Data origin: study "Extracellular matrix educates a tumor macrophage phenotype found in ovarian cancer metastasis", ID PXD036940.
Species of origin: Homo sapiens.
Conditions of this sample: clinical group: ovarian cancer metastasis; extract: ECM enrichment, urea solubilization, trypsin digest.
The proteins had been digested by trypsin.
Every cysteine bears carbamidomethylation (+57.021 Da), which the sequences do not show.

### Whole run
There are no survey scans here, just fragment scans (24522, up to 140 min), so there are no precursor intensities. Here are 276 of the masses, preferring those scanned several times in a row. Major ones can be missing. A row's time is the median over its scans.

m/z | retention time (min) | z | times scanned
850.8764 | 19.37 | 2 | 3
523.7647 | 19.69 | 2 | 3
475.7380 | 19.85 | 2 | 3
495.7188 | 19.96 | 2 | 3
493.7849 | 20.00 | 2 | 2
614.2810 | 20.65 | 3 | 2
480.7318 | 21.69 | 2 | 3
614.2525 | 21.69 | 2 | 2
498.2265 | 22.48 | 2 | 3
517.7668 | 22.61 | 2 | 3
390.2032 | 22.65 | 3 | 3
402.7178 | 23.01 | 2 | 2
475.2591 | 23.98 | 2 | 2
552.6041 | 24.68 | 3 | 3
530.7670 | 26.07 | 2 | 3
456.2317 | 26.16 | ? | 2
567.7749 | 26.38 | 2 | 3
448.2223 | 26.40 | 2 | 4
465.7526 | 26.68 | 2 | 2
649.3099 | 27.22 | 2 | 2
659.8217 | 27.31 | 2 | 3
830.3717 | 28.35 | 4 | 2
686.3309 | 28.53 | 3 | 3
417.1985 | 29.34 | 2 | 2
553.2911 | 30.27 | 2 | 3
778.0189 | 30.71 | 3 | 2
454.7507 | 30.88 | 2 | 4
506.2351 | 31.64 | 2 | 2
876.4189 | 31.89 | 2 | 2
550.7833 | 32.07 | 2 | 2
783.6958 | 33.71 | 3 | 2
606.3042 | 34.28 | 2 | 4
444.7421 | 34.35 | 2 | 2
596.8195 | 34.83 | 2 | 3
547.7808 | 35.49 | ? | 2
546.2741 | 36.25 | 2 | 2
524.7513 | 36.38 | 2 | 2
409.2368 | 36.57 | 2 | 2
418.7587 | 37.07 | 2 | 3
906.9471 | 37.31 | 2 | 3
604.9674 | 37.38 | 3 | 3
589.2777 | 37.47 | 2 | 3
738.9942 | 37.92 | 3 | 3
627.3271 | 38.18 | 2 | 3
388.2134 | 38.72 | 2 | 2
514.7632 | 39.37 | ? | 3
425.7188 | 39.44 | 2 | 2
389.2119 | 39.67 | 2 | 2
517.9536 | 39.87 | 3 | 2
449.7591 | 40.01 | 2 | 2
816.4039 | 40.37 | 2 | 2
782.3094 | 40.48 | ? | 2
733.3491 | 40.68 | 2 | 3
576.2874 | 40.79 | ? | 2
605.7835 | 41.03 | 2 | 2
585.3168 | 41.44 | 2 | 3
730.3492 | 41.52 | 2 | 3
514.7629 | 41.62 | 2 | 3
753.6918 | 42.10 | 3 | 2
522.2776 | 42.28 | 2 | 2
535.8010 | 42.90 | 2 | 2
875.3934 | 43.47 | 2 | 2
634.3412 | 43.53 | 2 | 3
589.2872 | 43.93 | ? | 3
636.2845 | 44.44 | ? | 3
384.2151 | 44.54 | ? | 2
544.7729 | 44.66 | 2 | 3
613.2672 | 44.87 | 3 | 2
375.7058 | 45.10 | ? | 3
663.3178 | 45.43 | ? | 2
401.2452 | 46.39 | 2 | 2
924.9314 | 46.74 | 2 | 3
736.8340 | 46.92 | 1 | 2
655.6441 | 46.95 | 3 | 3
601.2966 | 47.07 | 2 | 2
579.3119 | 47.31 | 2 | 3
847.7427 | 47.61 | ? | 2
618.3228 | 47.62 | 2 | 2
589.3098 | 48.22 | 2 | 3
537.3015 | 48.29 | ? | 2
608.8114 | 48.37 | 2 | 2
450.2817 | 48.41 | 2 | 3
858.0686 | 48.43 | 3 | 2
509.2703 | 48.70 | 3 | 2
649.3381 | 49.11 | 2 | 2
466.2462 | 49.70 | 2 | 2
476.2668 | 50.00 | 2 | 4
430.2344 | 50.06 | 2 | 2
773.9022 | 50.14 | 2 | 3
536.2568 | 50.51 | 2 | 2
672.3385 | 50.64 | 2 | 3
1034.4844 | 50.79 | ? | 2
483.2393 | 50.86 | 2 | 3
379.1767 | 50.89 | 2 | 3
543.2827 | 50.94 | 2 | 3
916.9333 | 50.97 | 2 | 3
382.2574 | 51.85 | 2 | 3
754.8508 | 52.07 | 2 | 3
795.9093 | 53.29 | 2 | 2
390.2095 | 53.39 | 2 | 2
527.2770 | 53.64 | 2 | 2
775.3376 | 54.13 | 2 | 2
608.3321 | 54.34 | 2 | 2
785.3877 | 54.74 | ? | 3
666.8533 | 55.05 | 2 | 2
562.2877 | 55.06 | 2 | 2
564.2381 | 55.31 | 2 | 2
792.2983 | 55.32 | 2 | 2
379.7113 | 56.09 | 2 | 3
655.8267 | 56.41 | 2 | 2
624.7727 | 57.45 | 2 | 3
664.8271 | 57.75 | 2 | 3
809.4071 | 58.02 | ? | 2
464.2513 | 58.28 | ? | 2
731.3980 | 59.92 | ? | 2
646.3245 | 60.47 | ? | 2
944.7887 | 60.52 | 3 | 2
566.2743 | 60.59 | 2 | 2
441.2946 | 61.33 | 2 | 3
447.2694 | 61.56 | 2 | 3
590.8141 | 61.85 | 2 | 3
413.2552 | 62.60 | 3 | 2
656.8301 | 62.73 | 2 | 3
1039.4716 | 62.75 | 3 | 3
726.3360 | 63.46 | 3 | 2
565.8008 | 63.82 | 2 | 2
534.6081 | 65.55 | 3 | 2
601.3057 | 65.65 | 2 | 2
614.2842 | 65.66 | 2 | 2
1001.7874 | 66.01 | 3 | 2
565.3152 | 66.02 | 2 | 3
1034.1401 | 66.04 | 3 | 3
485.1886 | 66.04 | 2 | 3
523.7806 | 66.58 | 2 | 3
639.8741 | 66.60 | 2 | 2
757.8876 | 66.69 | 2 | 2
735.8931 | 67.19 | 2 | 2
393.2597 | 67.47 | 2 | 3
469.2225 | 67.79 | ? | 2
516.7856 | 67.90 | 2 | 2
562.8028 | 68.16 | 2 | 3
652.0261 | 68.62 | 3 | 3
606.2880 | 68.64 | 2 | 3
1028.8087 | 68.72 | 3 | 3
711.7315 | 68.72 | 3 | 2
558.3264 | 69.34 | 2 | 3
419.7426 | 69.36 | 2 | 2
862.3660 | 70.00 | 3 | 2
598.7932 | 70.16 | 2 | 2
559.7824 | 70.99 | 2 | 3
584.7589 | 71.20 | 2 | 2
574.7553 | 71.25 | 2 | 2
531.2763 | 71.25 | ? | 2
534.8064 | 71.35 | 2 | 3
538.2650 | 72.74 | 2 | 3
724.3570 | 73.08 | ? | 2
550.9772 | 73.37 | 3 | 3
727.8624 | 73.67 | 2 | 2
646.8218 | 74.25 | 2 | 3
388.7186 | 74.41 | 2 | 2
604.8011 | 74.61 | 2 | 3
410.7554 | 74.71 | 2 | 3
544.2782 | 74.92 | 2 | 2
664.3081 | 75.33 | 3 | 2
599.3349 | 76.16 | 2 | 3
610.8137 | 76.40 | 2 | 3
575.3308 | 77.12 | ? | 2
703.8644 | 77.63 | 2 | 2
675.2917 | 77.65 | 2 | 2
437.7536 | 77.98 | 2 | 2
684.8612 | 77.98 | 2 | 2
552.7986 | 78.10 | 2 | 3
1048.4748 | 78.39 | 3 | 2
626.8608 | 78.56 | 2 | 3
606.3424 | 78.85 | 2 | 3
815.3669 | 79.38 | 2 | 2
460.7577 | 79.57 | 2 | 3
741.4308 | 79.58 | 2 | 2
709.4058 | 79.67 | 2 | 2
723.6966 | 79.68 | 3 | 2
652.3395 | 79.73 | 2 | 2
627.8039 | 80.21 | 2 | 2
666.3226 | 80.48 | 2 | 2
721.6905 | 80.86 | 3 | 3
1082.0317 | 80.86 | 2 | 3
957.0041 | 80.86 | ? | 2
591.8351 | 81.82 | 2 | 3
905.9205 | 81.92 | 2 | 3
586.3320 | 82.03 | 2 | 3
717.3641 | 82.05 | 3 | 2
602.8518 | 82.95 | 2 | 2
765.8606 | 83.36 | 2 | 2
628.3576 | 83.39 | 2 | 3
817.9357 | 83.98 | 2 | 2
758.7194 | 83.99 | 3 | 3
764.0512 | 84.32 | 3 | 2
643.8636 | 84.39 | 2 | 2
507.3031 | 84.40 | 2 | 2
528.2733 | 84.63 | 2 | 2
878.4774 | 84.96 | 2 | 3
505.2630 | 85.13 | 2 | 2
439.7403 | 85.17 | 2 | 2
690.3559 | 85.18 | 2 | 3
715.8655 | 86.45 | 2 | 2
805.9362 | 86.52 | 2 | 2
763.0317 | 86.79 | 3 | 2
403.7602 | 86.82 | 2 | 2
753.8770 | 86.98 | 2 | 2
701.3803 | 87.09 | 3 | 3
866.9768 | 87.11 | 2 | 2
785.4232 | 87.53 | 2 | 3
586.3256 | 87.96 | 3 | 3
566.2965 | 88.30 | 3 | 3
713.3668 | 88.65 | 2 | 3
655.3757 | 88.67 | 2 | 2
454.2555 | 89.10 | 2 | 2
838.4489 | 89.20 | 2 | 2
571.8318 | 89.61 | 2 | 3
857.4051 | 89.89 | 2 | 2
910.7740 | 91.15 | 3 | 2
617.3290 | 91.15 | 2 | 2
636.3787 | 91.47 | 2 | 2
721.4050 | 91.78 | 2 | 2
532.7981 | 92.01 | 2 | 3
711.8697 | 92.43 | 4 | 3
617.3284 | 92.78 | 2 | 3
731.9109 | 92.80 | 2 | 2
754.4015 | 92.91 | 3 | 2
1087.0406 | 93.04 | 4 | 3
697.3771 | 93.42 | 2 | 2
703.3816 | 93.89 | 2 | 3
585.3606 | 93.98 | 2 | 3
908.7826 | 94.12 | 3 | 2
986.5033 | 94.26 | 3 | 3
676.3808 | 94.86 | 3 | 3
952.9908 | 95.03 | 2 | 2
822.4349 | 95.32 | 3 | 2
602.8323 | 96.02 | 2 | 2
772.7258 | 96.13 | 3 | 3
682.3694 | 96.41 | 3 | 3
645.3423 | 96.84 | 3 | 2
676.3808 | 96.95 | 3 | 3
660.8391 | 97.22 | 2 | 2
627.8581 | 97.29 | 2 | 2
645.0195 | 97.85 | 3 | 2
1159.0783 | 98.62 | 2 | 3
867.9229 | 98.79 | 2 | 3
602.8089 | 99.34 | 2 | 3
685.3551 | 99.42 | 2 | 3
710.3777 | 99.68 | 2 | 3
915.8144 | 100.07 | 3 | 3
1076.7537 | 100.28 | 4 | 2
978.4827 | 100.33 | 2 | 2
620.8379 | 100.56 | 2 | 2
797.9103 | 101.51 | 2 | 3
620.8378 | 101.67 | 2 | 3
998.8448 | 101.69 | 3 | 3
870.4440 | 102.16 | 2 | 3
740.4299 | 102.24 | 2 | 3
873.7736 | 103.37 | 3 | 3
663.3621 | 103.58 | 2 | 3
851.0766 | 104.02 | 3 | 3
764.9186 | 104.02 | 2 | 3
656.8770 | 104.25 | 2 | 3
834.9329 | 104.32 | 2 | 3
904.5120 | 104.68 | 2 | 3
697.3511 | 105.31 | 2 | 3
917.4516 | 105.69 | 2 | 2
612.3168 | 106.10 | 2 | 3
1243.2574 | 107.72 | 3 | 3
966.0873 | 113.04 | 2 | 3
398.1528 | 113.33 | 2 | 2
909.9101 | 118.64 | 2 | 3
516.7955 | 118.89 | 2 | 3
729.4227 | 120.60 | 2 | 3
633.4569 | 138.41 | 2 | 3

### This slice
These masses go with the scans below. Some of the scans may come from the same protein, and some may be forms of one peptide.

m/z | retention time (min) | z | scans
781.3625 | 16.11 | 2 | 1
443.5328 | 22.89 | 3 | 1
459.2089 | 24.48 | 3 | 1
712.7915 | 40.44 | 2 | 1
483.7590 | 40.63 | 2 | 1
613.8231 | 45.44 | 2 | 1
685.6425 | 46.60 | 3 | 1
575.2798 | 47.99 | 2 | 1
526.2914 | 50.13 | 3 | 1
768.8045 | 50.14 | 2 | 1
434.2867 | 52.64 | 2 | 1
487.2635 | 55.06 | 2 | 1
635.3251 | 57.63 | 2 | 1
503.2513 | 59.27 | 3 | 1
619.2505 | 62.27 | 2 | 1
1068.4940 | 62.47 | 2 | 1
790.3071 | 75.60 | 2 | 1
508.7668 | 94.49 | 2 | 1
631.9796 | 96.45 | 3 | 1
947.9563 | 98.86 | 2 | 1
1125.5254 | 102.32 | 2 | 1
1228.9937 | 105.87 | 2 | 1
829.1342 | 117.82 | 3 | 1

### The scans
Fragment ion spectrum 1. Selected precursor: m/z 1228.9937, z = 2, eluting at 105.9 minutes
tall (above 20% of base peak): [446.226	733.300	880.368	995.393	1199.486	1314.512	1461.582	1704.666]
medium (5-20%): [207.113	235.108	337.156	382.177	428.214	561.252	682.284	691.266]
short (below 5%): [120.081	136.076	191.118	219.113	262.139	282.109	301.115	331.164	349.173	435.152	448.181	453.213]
ID: AYFAGGDAGDAFDGFDFGDDPSDK
Est. probability: 0.99
Other candidates: -
Peaks accounted for:
y2	262.139
y3	349.173
y4	446.226
y5	561.252
y7	733.300
y8	880.368
y9	995.393
y11	1199.486
y12	1314.512
y13	1461.582
y16	1704.666
b2	235.108
b3	382.177
b4	453.213
b7	682.284
y3-18	331.164
y4-18	428.214
a2	207.113
FA-28 internal	191.118
FA internal	219.113
AGGD internal	301.115
DGFD internal	435.152
Imm-F	120.081
Imm-Y	136.076

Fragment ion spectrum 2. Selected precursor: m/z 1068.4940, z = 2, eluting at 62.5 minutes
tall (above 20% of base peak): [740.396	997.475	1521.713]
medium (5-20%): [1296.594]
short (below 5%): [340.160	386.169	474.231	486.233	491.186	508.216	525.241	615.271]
ID: (+43.01)-SVQQEPQNGGAPCPPLEER
Est. probability: 0.35
Other candidates: none of these, 0.65
Peaks accounted for:
y6	740.396
y8	997.475
y12	1296.594
y14	1521.713
b4	486.233
b5	615.271
b3-18	340.160
QQE internal	386.169
PQNGGA internal	525.241

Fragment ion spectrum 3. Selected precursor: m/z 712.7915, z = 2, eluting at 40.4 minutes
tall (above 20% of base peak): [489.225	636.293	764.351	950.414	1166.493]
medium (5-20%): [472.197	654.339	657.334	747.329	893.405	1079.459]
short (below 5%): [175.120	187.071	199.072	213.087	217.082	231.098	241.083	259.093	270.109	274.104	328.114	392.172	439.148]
ID: EESEGEQFPGCR
Est. probability: 0.99
Other candidates: -
Peaks accounted for:
y1	175.120
y3	392.172
y4	489.225
y5	636.293
y6	764.351
y8	950.414
y9	1079.459
y10	1166.493
b2	259.093
y4-17	472.197
y6-17	747.329
b2-18	241.083
b3-18	328.114
a2	231.098
EG internal	187.071
ES-18 internal	199.072
ES internal	217.082
SEG internal	274.104

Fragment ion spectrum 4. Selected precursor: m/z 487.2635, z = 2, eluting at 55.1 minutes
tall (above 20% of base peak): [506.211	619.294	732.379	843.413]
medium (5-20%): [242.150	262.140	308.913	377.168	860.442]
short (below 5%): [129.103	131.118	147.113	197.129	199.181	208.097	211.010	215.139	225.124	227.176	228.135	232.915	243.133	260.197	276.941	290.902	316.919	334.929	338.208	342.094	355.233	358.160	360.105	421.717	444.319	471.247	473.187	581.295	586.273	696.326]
ID: LQLLEDDK
Est. probability: 0.99
Other candidates: -
Peaks accounted for:
y1	147.113
y2	262.140
y3	377.168
y4	506.211
y5	619.294
y6	732.379
y7	860.442
b2	242.150
b3	355.233
y1-18	129.103
y7-17	843.413
y7-18^2+	421.717
b2-17	225.124
b3-17	338.208
LL-28 internal	199.181
LE-28 internal	215.139
LL internal	227.176
LE internal	243.133
EDD-18 internal	342.094
LED internal	358.160
EDD internal	360.105
LLED internal	471.247
LEDD internal	473.187

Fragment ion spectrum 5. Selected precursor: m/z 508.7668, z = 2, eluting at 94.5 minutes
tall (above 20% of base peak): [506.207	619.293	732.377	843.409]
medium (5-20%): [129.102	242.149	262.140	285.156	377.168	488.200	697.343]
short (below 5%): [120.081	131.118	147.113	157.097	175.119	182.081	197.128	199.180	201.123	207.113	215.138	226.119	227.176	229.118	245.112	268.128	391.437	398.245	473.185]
Compared with scan 4, this peptide measures about 43.01 Da heavier. Shared peaks include scan 4's y1, y2, y3, y4, y5 and y6. Moved by the same mass: scan 4's b2 to 285.156, b3 to 398.245.
ID: (+43.01)-LQLLEDDK
Est. probability: 0.90
Other candidates: -
Peaks accounted for:
y1	147.113
y2	262.140
y3	377.168
y4	506.207
y5	619.293
y6	732.377
b1	157.097
b2	285.156
b3	398.245
y2-17	245.112
y4-18	488.200
y7-17	843.409
b2-17	268.128
a1	129.102
LL-28 internal	199.180
LL internal	227.176
QL internal	242.149
LEDD internal	473.185

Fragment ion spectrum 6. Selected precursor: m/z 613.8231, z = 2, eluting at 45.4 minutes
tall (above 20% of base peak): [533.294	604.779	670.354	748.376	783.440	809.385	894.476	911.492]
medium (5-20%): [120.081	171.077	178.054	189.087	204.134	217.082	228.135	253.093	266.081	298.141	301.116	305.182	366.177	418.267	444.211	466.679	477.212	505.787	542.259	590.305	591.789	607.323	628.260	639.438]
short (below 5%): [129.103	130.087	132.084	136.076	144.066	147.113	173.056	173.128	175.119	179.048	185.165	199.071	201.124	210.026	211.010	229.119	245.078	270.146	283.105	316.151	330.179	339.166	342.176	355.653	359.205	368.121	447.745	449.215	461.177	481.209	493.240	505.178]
ID: DTVQIHDITGK
Est. probability: 0.99
Other candidates: -
Peaks accounted for:
y1	147.113
y2	204.134
y3	305.182
y4	418.267
y5	533.294
y6	670.354
y7	783.440
y8	911.492
y9^2+	505.787
b2	217.082
b3	316.151
b4	444.211
b7	809.385
y1-18	129.103
y1-17	130.087
y8-17	894.476
y8-17^2+	447.745
b2-18	199.071
b3-18	298.141
b6-17^2+	339.166
a2	189.087
TV-28 internal	173.128
TV internal	201.124
VQ internal	228.135
DI internal	229.119
HD internal	253.093
IHD internal	366.177

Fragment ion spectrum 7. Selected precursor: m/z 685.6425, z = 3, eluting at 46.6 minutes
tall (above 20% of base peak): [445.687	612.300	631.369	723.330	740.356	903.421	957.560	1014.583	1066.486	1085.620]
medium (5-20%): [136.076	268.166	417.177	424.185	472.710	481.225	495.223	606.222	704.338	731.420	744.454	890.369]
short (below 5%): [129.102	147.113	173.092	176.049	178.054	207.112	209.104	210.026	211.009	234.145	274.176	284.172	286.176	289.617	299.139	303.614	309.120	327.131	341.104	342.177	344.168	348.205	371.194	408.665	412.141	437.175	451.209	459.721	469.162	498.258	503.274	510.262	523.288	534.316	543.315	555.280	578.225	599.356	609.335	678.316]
ID: (+43.01)-CHAGHLNGVYYQGGTYSK
Est. probability: 0.90
Other candidates: -
Peaks accounted for:
y1	147.113
y2	234.145
y4	498.258
y5	555.280
y6	612.300
y7	740.356
y8	903.421
y9	1066.486
b2	341.104
b3	412.141
b4	469.162
b5	606.222
b5^2+	303.614
b7^2+	417.177
b8	890.369
b8^2+	445.687
b9^2+	495.223
y1-18	129.102
y4-17	481.225
y7-17	723.330
b7-17^2+	408.665
b8-17^2+	437.175
a1	176.049
a5	578.225
HA internal	209.104
YY-28 internal	299.139
YY internal	327.131
Imm-Y	136.076

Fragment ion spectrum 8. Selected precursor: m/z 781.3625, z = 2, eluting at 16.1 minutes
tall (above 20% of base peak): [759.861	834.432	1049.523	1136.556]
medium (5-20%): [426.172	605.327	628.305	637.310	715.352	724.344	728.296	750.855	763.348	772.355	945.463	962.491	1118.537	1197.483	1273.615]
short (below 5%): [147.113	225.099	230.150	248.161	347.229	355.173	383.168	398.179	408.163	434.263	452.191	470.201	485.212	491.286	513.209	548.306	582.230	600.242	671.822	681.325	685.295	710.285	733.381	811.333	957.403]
ID: (+43.01)-ASSHSSQTQGGGSVTK
Est. probability: 0.90
Other candidates: -
Peaks accounted for:
y1	147.113
y2	248.161
y3	347.229
y4	434.263
y5	491.286
y6	548.306
y7	605.327
y8	733.381
y9	834.432
y10	962.491
y11	1049.523
y12	1136.556
y13	1273.615
y13^2+	637.310
y15^2+	724.344
b4	426.172
b5	513.209
b6	600.242
b7	728.296
b9	957.403
y2-18	230.150
y10-17	945.463
y12-18	1118.537
y13-18^2+	628.305
y14-18^2+	671.822
b4-18	408.163
b6-18	582.230
b7-18	710.285
b8-18	811.333
b9-18^2+	470.201
b13-18	1197.483
a4	398.179
a5	485.212
prec-18^2+	772.355
SH internal	225.099

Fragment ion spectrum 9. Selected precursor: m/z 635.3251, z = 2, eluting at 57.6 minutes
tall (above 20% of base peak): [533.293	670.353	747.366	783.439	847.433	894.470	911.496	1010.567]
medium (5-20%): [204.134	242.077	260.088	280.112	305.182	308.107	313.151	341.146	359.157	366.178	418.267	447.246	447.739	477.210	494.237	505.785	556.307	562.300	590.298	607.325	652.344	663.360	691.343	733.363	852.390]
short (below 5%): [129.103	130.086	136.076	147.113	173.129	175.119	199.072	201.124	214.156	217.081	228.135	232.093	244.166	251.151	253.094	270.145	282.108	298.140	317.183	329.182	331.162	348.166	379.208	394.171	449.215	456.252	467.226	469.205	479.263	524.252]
Relative to scan 6, this peptide measures about 43.00 Da heavier. The peaks in common include scan 6's y2, y3, y4, y5, y6, y7, y8 and y9^2+. Moved by the same mass: scan 6's b2 to 260.088, b3 to 359.157, b7 to 852.390.
ID: (+43.01)-DTVQIHDITGK
Est. probability: 0.85
Other candidates: none of these, 0.15
Peaks accounted for:
y1	147.113
y2	204.134
y3	305.182
y4	418.267
y5	533.293
y6	670.353
y7	783.439
y8	911.496
y8^2+	456.252
y9	1010.567
y9^2+	505.785
y10^2+	556.307
b2	260.088
b3	359.157
b7	852.390
y1-18	129.103
y1-17	130.086
y6-18	652.344
y8-17	894.470
y8-18^2+	447.246
y8-17^2+	447.739
b2-18	242.077
b3-18	341.146
b4-18	469.205
a2	232.093
a3	331.162
TV-28 internal	173.129
TV internal	201.124
VQ internal	228.135
IH internal	251.151
HD internal	253.094
TVQ internal	329.182
IHD internal	366.178
QIH internal	379.208
HDIT internal	467.226
IHDI internal	479.263
QIHD internal	494.237

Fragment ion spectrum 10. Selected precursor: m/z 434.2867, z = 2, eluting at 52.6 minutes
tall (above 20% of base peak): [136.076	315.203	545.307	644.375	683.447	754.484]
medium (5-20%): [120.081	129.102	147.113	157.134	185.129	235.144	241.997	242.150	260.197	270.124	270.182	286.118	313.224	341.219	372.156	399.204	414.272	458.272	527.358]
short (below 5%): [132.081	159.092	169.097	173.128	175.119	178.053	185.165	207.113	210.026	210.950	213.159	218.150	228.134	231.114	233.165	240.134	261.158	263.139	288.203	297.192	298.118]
ID: IAGVLVPAK
Est. probability: 0.99
Other candidates: -
Peaks accounted for:
y1	147.113
y2	218.150
y3	315.203
y4	414.272
y5	527.358
y7	683.447
y8	754.484
b2	185.129
b3	242.150
b4	341.219
y1-18	129.102
y3-18	297.192
a2	157.134
a4	313.224
PA internal	169.097
VL-28 internal	185.165
VL internal	213.159
AGV internal	228.134
GVL internal	270.182

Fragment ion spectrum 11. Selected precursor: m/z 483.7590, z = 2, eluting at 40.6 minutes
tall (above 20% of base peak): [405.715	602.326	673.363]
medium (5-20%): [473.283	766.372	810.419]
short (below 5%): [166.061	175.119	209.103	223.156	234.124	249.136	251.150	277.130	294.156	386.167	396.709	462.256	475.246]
ID: (+43.01)-IHAENAIR
Est. probability: 0.90
Other candidates: -
Peaks accounted for:
y1	175.119
y4	473.283
y5	602.326
y6	673.363
y7	810.419
y7^2+	405.715
b2	294.156
prec-17^2+	475.246
HA internal	209.103
AENA internal	386.167

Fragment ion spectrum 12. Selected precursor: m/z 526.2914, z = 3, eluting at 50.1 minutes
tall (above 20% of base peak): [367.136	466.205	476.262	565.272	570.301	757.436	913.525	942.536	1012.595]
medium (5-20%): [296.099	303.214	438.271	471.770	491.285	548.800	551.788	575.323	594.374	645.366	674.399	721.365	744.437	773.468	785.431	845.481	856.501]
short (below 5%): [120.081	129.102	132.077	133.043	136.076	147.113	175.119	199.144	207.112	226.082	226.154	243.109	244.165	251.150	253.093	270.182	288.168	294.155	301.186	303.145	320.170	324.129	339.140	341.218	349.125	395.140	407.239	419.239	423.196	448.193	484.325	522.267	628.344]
ID: (+43.01)-DHAVVVGVYRPPPK
Est. probability: 0.85
Other candidates: none of these, 0.15
Peaks accounted for:
y1	147.113
y2	244.165
y3	341.218
y4	438.271
y5	594.374
y6	757.436
y7	856.501
y8	913.525
y9	1012.595
b2	296.099
b3	367.136
b4	466.205
b5	565.272
b7	721.365
b10^2+	570.301
y1-18	129.102
y2-18	226.154
b3-18	349.125
b4-18	448.193
a3	339.140
VV internal	199.144
AVV internal	270.182
YR internal	320.170
HAVV internal	407.239
VYR internal	419.239
GVYR internal	476.262
Imm-Y	136.076

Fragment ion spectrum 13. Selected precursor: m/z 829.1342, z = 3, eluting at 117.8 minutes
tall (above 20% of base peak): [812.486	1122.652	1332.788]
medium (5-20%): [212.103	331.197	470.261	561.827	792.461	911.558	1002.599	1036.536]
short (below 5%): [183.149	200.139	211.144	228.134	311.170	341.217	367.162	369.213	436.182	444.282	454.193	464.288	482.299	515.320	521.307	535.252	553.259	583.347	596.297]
ID: NLLEISGPETVPLPNVPSIALPSK
Est. probability: 0.90
Other candidates: -
Peaks accounted for:
y3	331.197
y4	444.282
y5	515.320
y8	812.486
y9	911.558
y11	1122.652
y11^2+	561.827
y13	1332.788
b2	228.134
b3	341.217
b4	470.261
b5	583.347
b10-18	1036.536
a2	200.139
PL-28 internal	183.149
PL internal	211.144
PN internal	212.103
PNV internal	311.170
PSIA internal	369.213
PSIAL internal	482.299
PLPNV internal	521.307

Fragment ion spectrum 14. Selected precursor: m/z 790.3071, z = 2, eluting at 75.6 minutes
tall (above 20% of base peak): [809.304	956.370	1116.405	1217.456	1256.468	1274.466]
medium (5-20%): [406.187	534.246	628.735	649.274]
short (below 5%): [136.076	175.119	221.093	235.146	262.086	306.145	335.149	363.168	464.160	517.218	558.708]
ID: (+43.01)-VYGTCFCDQACR
Est. probability: 0.85
Other candidates: none of these, 0.15
Peaks accounted for:
y1	175.119
y2	335.149
y3	406.187
y4	534.246
y5	649.274
y6	809.304
y7	956.370
y8	1116.405
y8^2+	558.708
y9	1217.456
y10	1274.466
b2	306.145
b3	363.168
y4-17	517.218
y10-18	1256.468
y10-18^2+	628.735
YG internal	221.093
TC internal	262.086
Imm-Y	136.076

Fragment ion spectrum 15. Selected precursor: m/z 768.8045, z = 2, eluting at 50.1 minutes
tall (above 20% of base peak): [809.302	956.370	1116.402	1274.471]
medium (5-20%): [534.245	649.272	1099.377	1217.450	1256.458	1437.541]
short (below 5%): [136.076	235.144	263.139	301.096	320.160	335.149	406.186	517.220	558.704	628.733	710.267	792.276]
Against scan 14, the neutral mass is about 43.01 Da lighter. Shared peaks include scan 14's y4, y5, y6, y7, y8, y8^2+, y9 and y10. Moved by the same mass: scan 14's b2 to 263.139, b3 to 320.160.
ID: VYGTCFCDQACR
Est. probability: 0.99
Other candidates: -
Peaks accounted for:
y2	335.149
y3	406.186
y4	534.245
y5	649.272
y6	809.302
y7	956.370
y8	1116.402
y8^2+	558.704
y9	1217.450
y10	1274.471
y11	1437.541
b2	263.139
b3	320.160
y4-17	517.220
y6-17	792.276
y8-17	1099.377
y10-18	1256.458
y10-18^2+	628.733
y11-18^2+	710.267
a2	235.144
Imm-Y	136.076

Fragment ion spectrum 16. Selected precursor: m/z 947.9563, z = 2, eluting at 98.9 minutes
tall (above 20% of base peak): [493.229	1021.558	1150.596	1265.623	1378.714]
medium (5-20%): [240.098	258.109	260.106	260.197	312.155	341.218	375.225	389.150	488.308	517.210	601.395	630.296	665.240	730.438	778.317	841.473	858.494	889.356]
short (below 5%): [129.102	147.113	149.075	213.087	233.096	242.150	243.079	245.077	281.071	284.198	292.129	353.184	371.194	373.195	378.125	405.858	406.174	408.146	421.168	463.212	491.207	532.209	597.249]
ID: MQQ(+0.98)QLDEYQELLDIK
Est. probability: 0.95
Other candidates: -
Peaks accounted for:
y1	147.113
y2	260.197
y3	375.225
y4	488.308
y5	601.395
y6	730.438
y7	858.494
y8	1021.558
y9	1150.596
y10	1265.623
y11	1378.714
b2	260.106
b3	389.150
b4	517.210
b5	630.296
y1-18	129.102
y7-17	841.473
b2-17	243.079
QL internal	242.150
DE internal	245.077
QQ(+0.98) internal	258.109
YQ internal	292.129
Q(+0.98)QL internal	371.194

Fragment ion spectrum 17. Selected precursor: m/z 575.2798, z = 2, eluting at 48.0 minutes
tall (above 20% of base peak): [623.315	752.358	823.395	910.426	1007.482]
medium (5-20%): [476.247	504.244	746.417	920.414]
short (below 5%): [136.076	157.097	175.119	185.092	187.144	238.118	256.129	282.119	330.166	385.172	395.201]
ID: AAPSAEFSVDR
Est. probability: 0.99
Other candidates: -
Peaks accounted for:
y1	175.119
y4	476.247
y5	623.315
y6	752.358
y7	823.395
y8	910.426
y9	1007.482
y9^2+	504.244
PS-28 internal	157.097
PS internal	185.092
APS-18 internal	238.118
APS internal	256.129
PSAE internal	385.172

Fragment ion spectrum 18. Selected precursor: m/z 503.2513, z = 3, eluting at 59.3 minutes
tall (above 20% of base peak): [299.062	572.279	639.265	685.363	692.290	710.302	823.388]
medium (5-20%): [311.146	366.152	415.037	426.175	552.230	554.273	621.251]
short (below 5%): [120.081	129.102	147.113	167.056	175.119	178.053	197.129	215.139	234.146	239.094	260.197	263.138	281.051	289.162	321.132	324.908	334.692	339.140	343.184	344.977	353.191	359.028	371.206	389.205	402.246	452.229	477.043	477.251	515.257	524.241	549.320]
ID: (+43.01)-ANHWSAIIGGSHSK
Est. probability: 0.90
Other candidates: -
Peaks accounted for:
y1	147.113
y2	234.146
y3	371.206
y5	515.257
y6	572.279
y7	685.363
y7^2+	343.184
b3	366.152
b4	552.230
b5	639.265
b6	710.302
b7	823.388
y1-18	129.102
y3-18	353.191
y6-18	554.273
b5-18	621.251
b6-18	692.290
GGSH internal	339.140

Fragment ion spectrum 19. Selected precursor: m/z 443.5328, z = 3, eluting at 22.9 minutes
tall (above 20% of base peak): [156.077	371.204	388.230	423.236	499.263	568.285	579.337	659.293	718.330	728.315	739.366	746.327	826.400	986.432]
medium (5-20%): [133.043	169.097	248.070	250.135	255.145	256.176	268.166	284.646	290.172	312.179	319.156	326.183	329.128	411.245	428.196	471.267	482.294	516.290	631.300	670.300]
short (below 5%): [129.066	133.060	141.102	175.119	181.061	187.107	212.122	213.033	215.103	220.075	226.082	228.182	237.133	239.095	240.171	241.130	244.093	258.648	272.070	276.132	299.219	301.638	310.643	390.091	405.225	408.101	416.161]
ID: RVDQCSCPAVH
Est. probability: 0.99
Other candidates: -
Peaks accounted for:
y1	156.077
y2	255.145
y3	326.183
y4	423.236
y4^2+	212.122
y6	670.300
b2	256.176
b3	371.204
b4	499.263
b4^2+	250.135
b5	659.293
b6	746.327
y2-18	237.133
y4-18	405.225
b4-18^2+	241.130
b6-18	728.315
a2	228.182
a4	471.267
a5	631.300
a6	718.330
PA-28 internal	141.102
PA internal	169.097
VD-28 internal	187.107
VD internal	215.103
CS-28 internal	220.075
DQ internal	244.093
CS internal	248.070
PAV internal	268.166
CPA internal	329.128
CSC-18 internal	390.091
CSC internal	408.101
SCPA internal	416.161
CPAV internal	428.196
Imm-C(cam)	133.043

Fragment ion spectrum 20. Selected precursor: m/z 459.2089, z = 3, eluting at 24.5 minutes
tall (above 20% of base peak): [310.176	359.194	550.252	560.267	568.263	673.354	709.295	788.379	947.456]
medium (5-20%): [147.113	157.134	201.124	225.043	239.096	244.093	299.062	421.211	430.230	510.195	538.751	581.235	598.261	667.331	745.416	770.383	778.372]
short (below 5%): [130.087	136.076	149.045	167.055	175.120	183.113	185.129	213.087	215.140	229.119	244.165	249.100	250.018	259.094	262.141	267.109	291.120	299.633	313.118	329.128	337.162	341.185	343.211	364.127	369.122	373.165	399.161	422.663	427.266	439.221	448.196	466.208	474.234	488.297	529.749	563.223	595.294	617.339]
ID: AQHEDQVEQ(+0.98)YK
Est. probability: 0.99
Other candidates: -
Peaks accounted for:
y1	147.113
y2	310.176
y3	439.221
y4	568.263
y5	667.331
b3	337.162
b4	466.208
b5	581.235
b5^2+	291.120
b6	709.295
y1-17	130.087
y3-18	421.211
y4-18	550.252
y6-17	778.372
b4-18	448.196
b5-18	563.223
QHED internal	510.195
Imm-Y	136.076

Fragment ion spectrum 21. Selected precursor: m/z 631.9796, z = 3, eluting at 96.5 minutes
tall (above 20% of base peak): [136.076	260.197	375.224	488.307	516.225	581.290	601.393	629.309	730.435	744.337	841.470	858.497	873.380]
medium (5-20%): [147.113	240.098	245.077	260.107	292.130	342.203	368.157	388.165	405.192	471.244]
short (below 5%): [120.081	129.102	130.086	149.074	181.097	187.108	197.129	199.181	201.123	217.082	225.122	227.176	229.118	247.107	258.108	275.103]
Compared with scan 16, the neutral mass is about 0.98 Da lighter. Shared peaks include scan 16's b2, y1, y2, y3, y4, y5, y6 and y7. Shifted by that mass: scan 16's b3 to 388.165, b4 to 516.225, b5 to 629.309.
ID: MQQQLDEYQELLDIK
Est. probability: 0.99
Other candidates: -
Peaks accounted for:
y1	147.113
y2	260.197
y3	375.224
y4	488.307
y5	601.393
y6	730.435
y7	858.497
b2	260.107
b3	388.165
b4	516.225
b5	629.309
b6	744.337
b7	873.380
y1-18	129.102
y1-17	130.086
y7-17	841.470
LL-28 internal	199.181
LD-28 internal	201.123
DE-28 internal	217.082
LL internal	227.176
LD internal	229.118
QE-18 internal	240.098
DE internal	245.077
QE internal	258.108
YQ internal	292.130
LLD internal	342.203
ELLD internal	471.244
Imm-Y	136.076

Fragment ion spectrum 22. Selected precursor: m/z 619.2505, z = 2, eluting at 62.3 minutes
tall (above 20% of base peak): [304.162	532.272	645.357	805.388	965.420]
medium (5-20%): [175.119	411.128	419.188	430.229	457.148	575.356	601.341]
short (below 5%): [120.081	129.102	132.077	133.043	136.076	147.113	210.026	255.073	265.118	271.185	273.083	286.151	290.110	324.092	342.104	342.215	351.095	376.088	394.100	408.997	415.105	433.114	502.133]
ID: (+43.01)-DNCCILDER
Est. probability: 0.85
Other candidates: none of these, 0.15
Peaks accounted for:
y1	175.119
y2	304.162
y3	419.188
y4	532.272
y5	645.357
y6	805.388
y7	965.420
b2	273.083
b3	433.114
y2-18	286.151
b2-18	255.073
b3-18	415.105
Imm-C(cam)	133.043

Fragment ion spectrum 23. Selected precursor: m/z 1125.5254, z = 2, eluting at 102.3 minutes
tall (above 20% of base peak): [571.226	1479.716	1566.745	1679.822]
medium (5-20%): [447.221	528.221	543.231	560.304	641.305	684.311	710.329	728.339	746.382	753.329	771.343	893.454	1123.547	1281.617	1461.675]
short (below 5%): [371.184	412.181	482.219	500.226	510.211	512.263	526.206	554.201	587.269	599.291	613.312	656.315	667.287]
ID: (+43.01)-EGFGHLSPTGTTEFWLGNEK
Est. probability: 0.35
Other candidates: none of these, 0.65
Peaks accounted for:
y4	447.221
y5	560.304
y6	746.382
y7	893.454
y9	1123.547
y11	1281.617
y11^2+	641.305
y13	1479.716
y14	1566.745
y15	1679.822
b5	571.226
b6	684.311
b7	771.343
b7-18	753.329
a5	543.231
a6	656.315
PTGTTE internal	587.269

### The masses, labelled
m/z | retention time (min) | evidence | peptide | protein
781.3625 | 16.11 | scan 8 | (+43.01)-ASSHSSQTQGGGSVTK | LMNA
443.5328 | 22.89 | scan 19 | RVDQCSCPAVH | SBSPON
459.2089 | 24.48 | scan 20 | AQHEDQVEQ(+0.98)YK | LMNA
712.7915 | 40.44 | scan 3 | EESEGEQFPGCR | SPON1
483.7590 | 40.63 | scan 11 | (+43.01)-IHAENAIR | CHMP1B
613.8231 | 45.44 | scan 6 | DTVQIHDITGK | FGG
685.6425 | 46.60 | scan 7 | (+43.01)-CHAGHLNGVYYQGGTYSK | FGG
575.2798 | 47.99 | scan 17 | AAPSAEFSVDR | SPON1
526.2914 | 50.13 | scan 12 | (+43.01)-DHAVVVGVYRPPPK | FBL
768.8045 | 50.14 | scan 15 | VYGTCFCDQACR | SBSPON
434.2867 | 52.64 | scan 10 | IAGVLVPAK | EPPK1
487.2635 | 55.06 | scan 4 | LQLLEDDK | PARP1
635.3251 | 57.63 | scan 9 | (+43.01)-DTVQIHDITGK | FGG
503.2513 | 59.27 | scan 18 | (+43.01)-ANHWSAIIGGSHSK | SPON1
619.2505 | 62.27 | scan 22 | (+43.01)-DNCCILDER | FGG
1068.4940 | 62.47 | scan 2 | (+43.01)-SVQQEPQNGGAPCPPLEER (only a guess) | SBSPON, if the peptide is right
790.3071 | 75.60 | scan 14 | (+43.01)-VYGTCFCDQACR | SBSPON
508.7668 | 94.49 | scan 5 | (+43.01)-LQLLEDDK | PARP1
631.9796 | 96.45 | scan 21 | MQQQLDEYQELLDIK | LMNA
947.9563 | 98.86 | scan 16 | MQQ(+0.98)QLDEYQELLDIK | LMNA
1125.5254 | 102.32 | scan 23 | (+43.01)-EGFGHLSPTGTTEFWLGNEK (only a guess) | FGG, if the peptide is right
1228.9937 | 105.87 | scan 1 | AYFAGGDAGDAFDGFDFGDDPSDK | FGG
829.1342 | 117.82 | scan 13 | NLLEISGPETVPLPNVPSIALPSK | CHMP4B

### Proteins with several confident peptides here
- Scans 1, 6, 7, 9 and 22: 4 peptides of Fibrinogen gamma chain (FGG, P02679). These scans cover residues 32-40, 167-177, 305-328 and 365-382 of its 453 residues. Scan 23 may belong here too.
- Scans 3, 17 and 18: 3 peptides of Spondin-1 (SPON1, Q9HCB6). These scans cover residues 228-241, 299-309 and 745-756 of its 807 residues.
- Scans 8, 16, 20 and 21: 3 peptides of Prelamin-A/C (LMNA, P02545). These scans cover residues 250-260, 352-366 and 402-417 of its 664 residues.
- Scans 14, 15 and 19: 2 peptides of Somatomedin-B and thrombospondin type-1 domain-containing protein (SBSPON, Q8IVN8). These scans cover residues 46-57 and 249-259 of its 264 residues. Scan 2 may belong here too.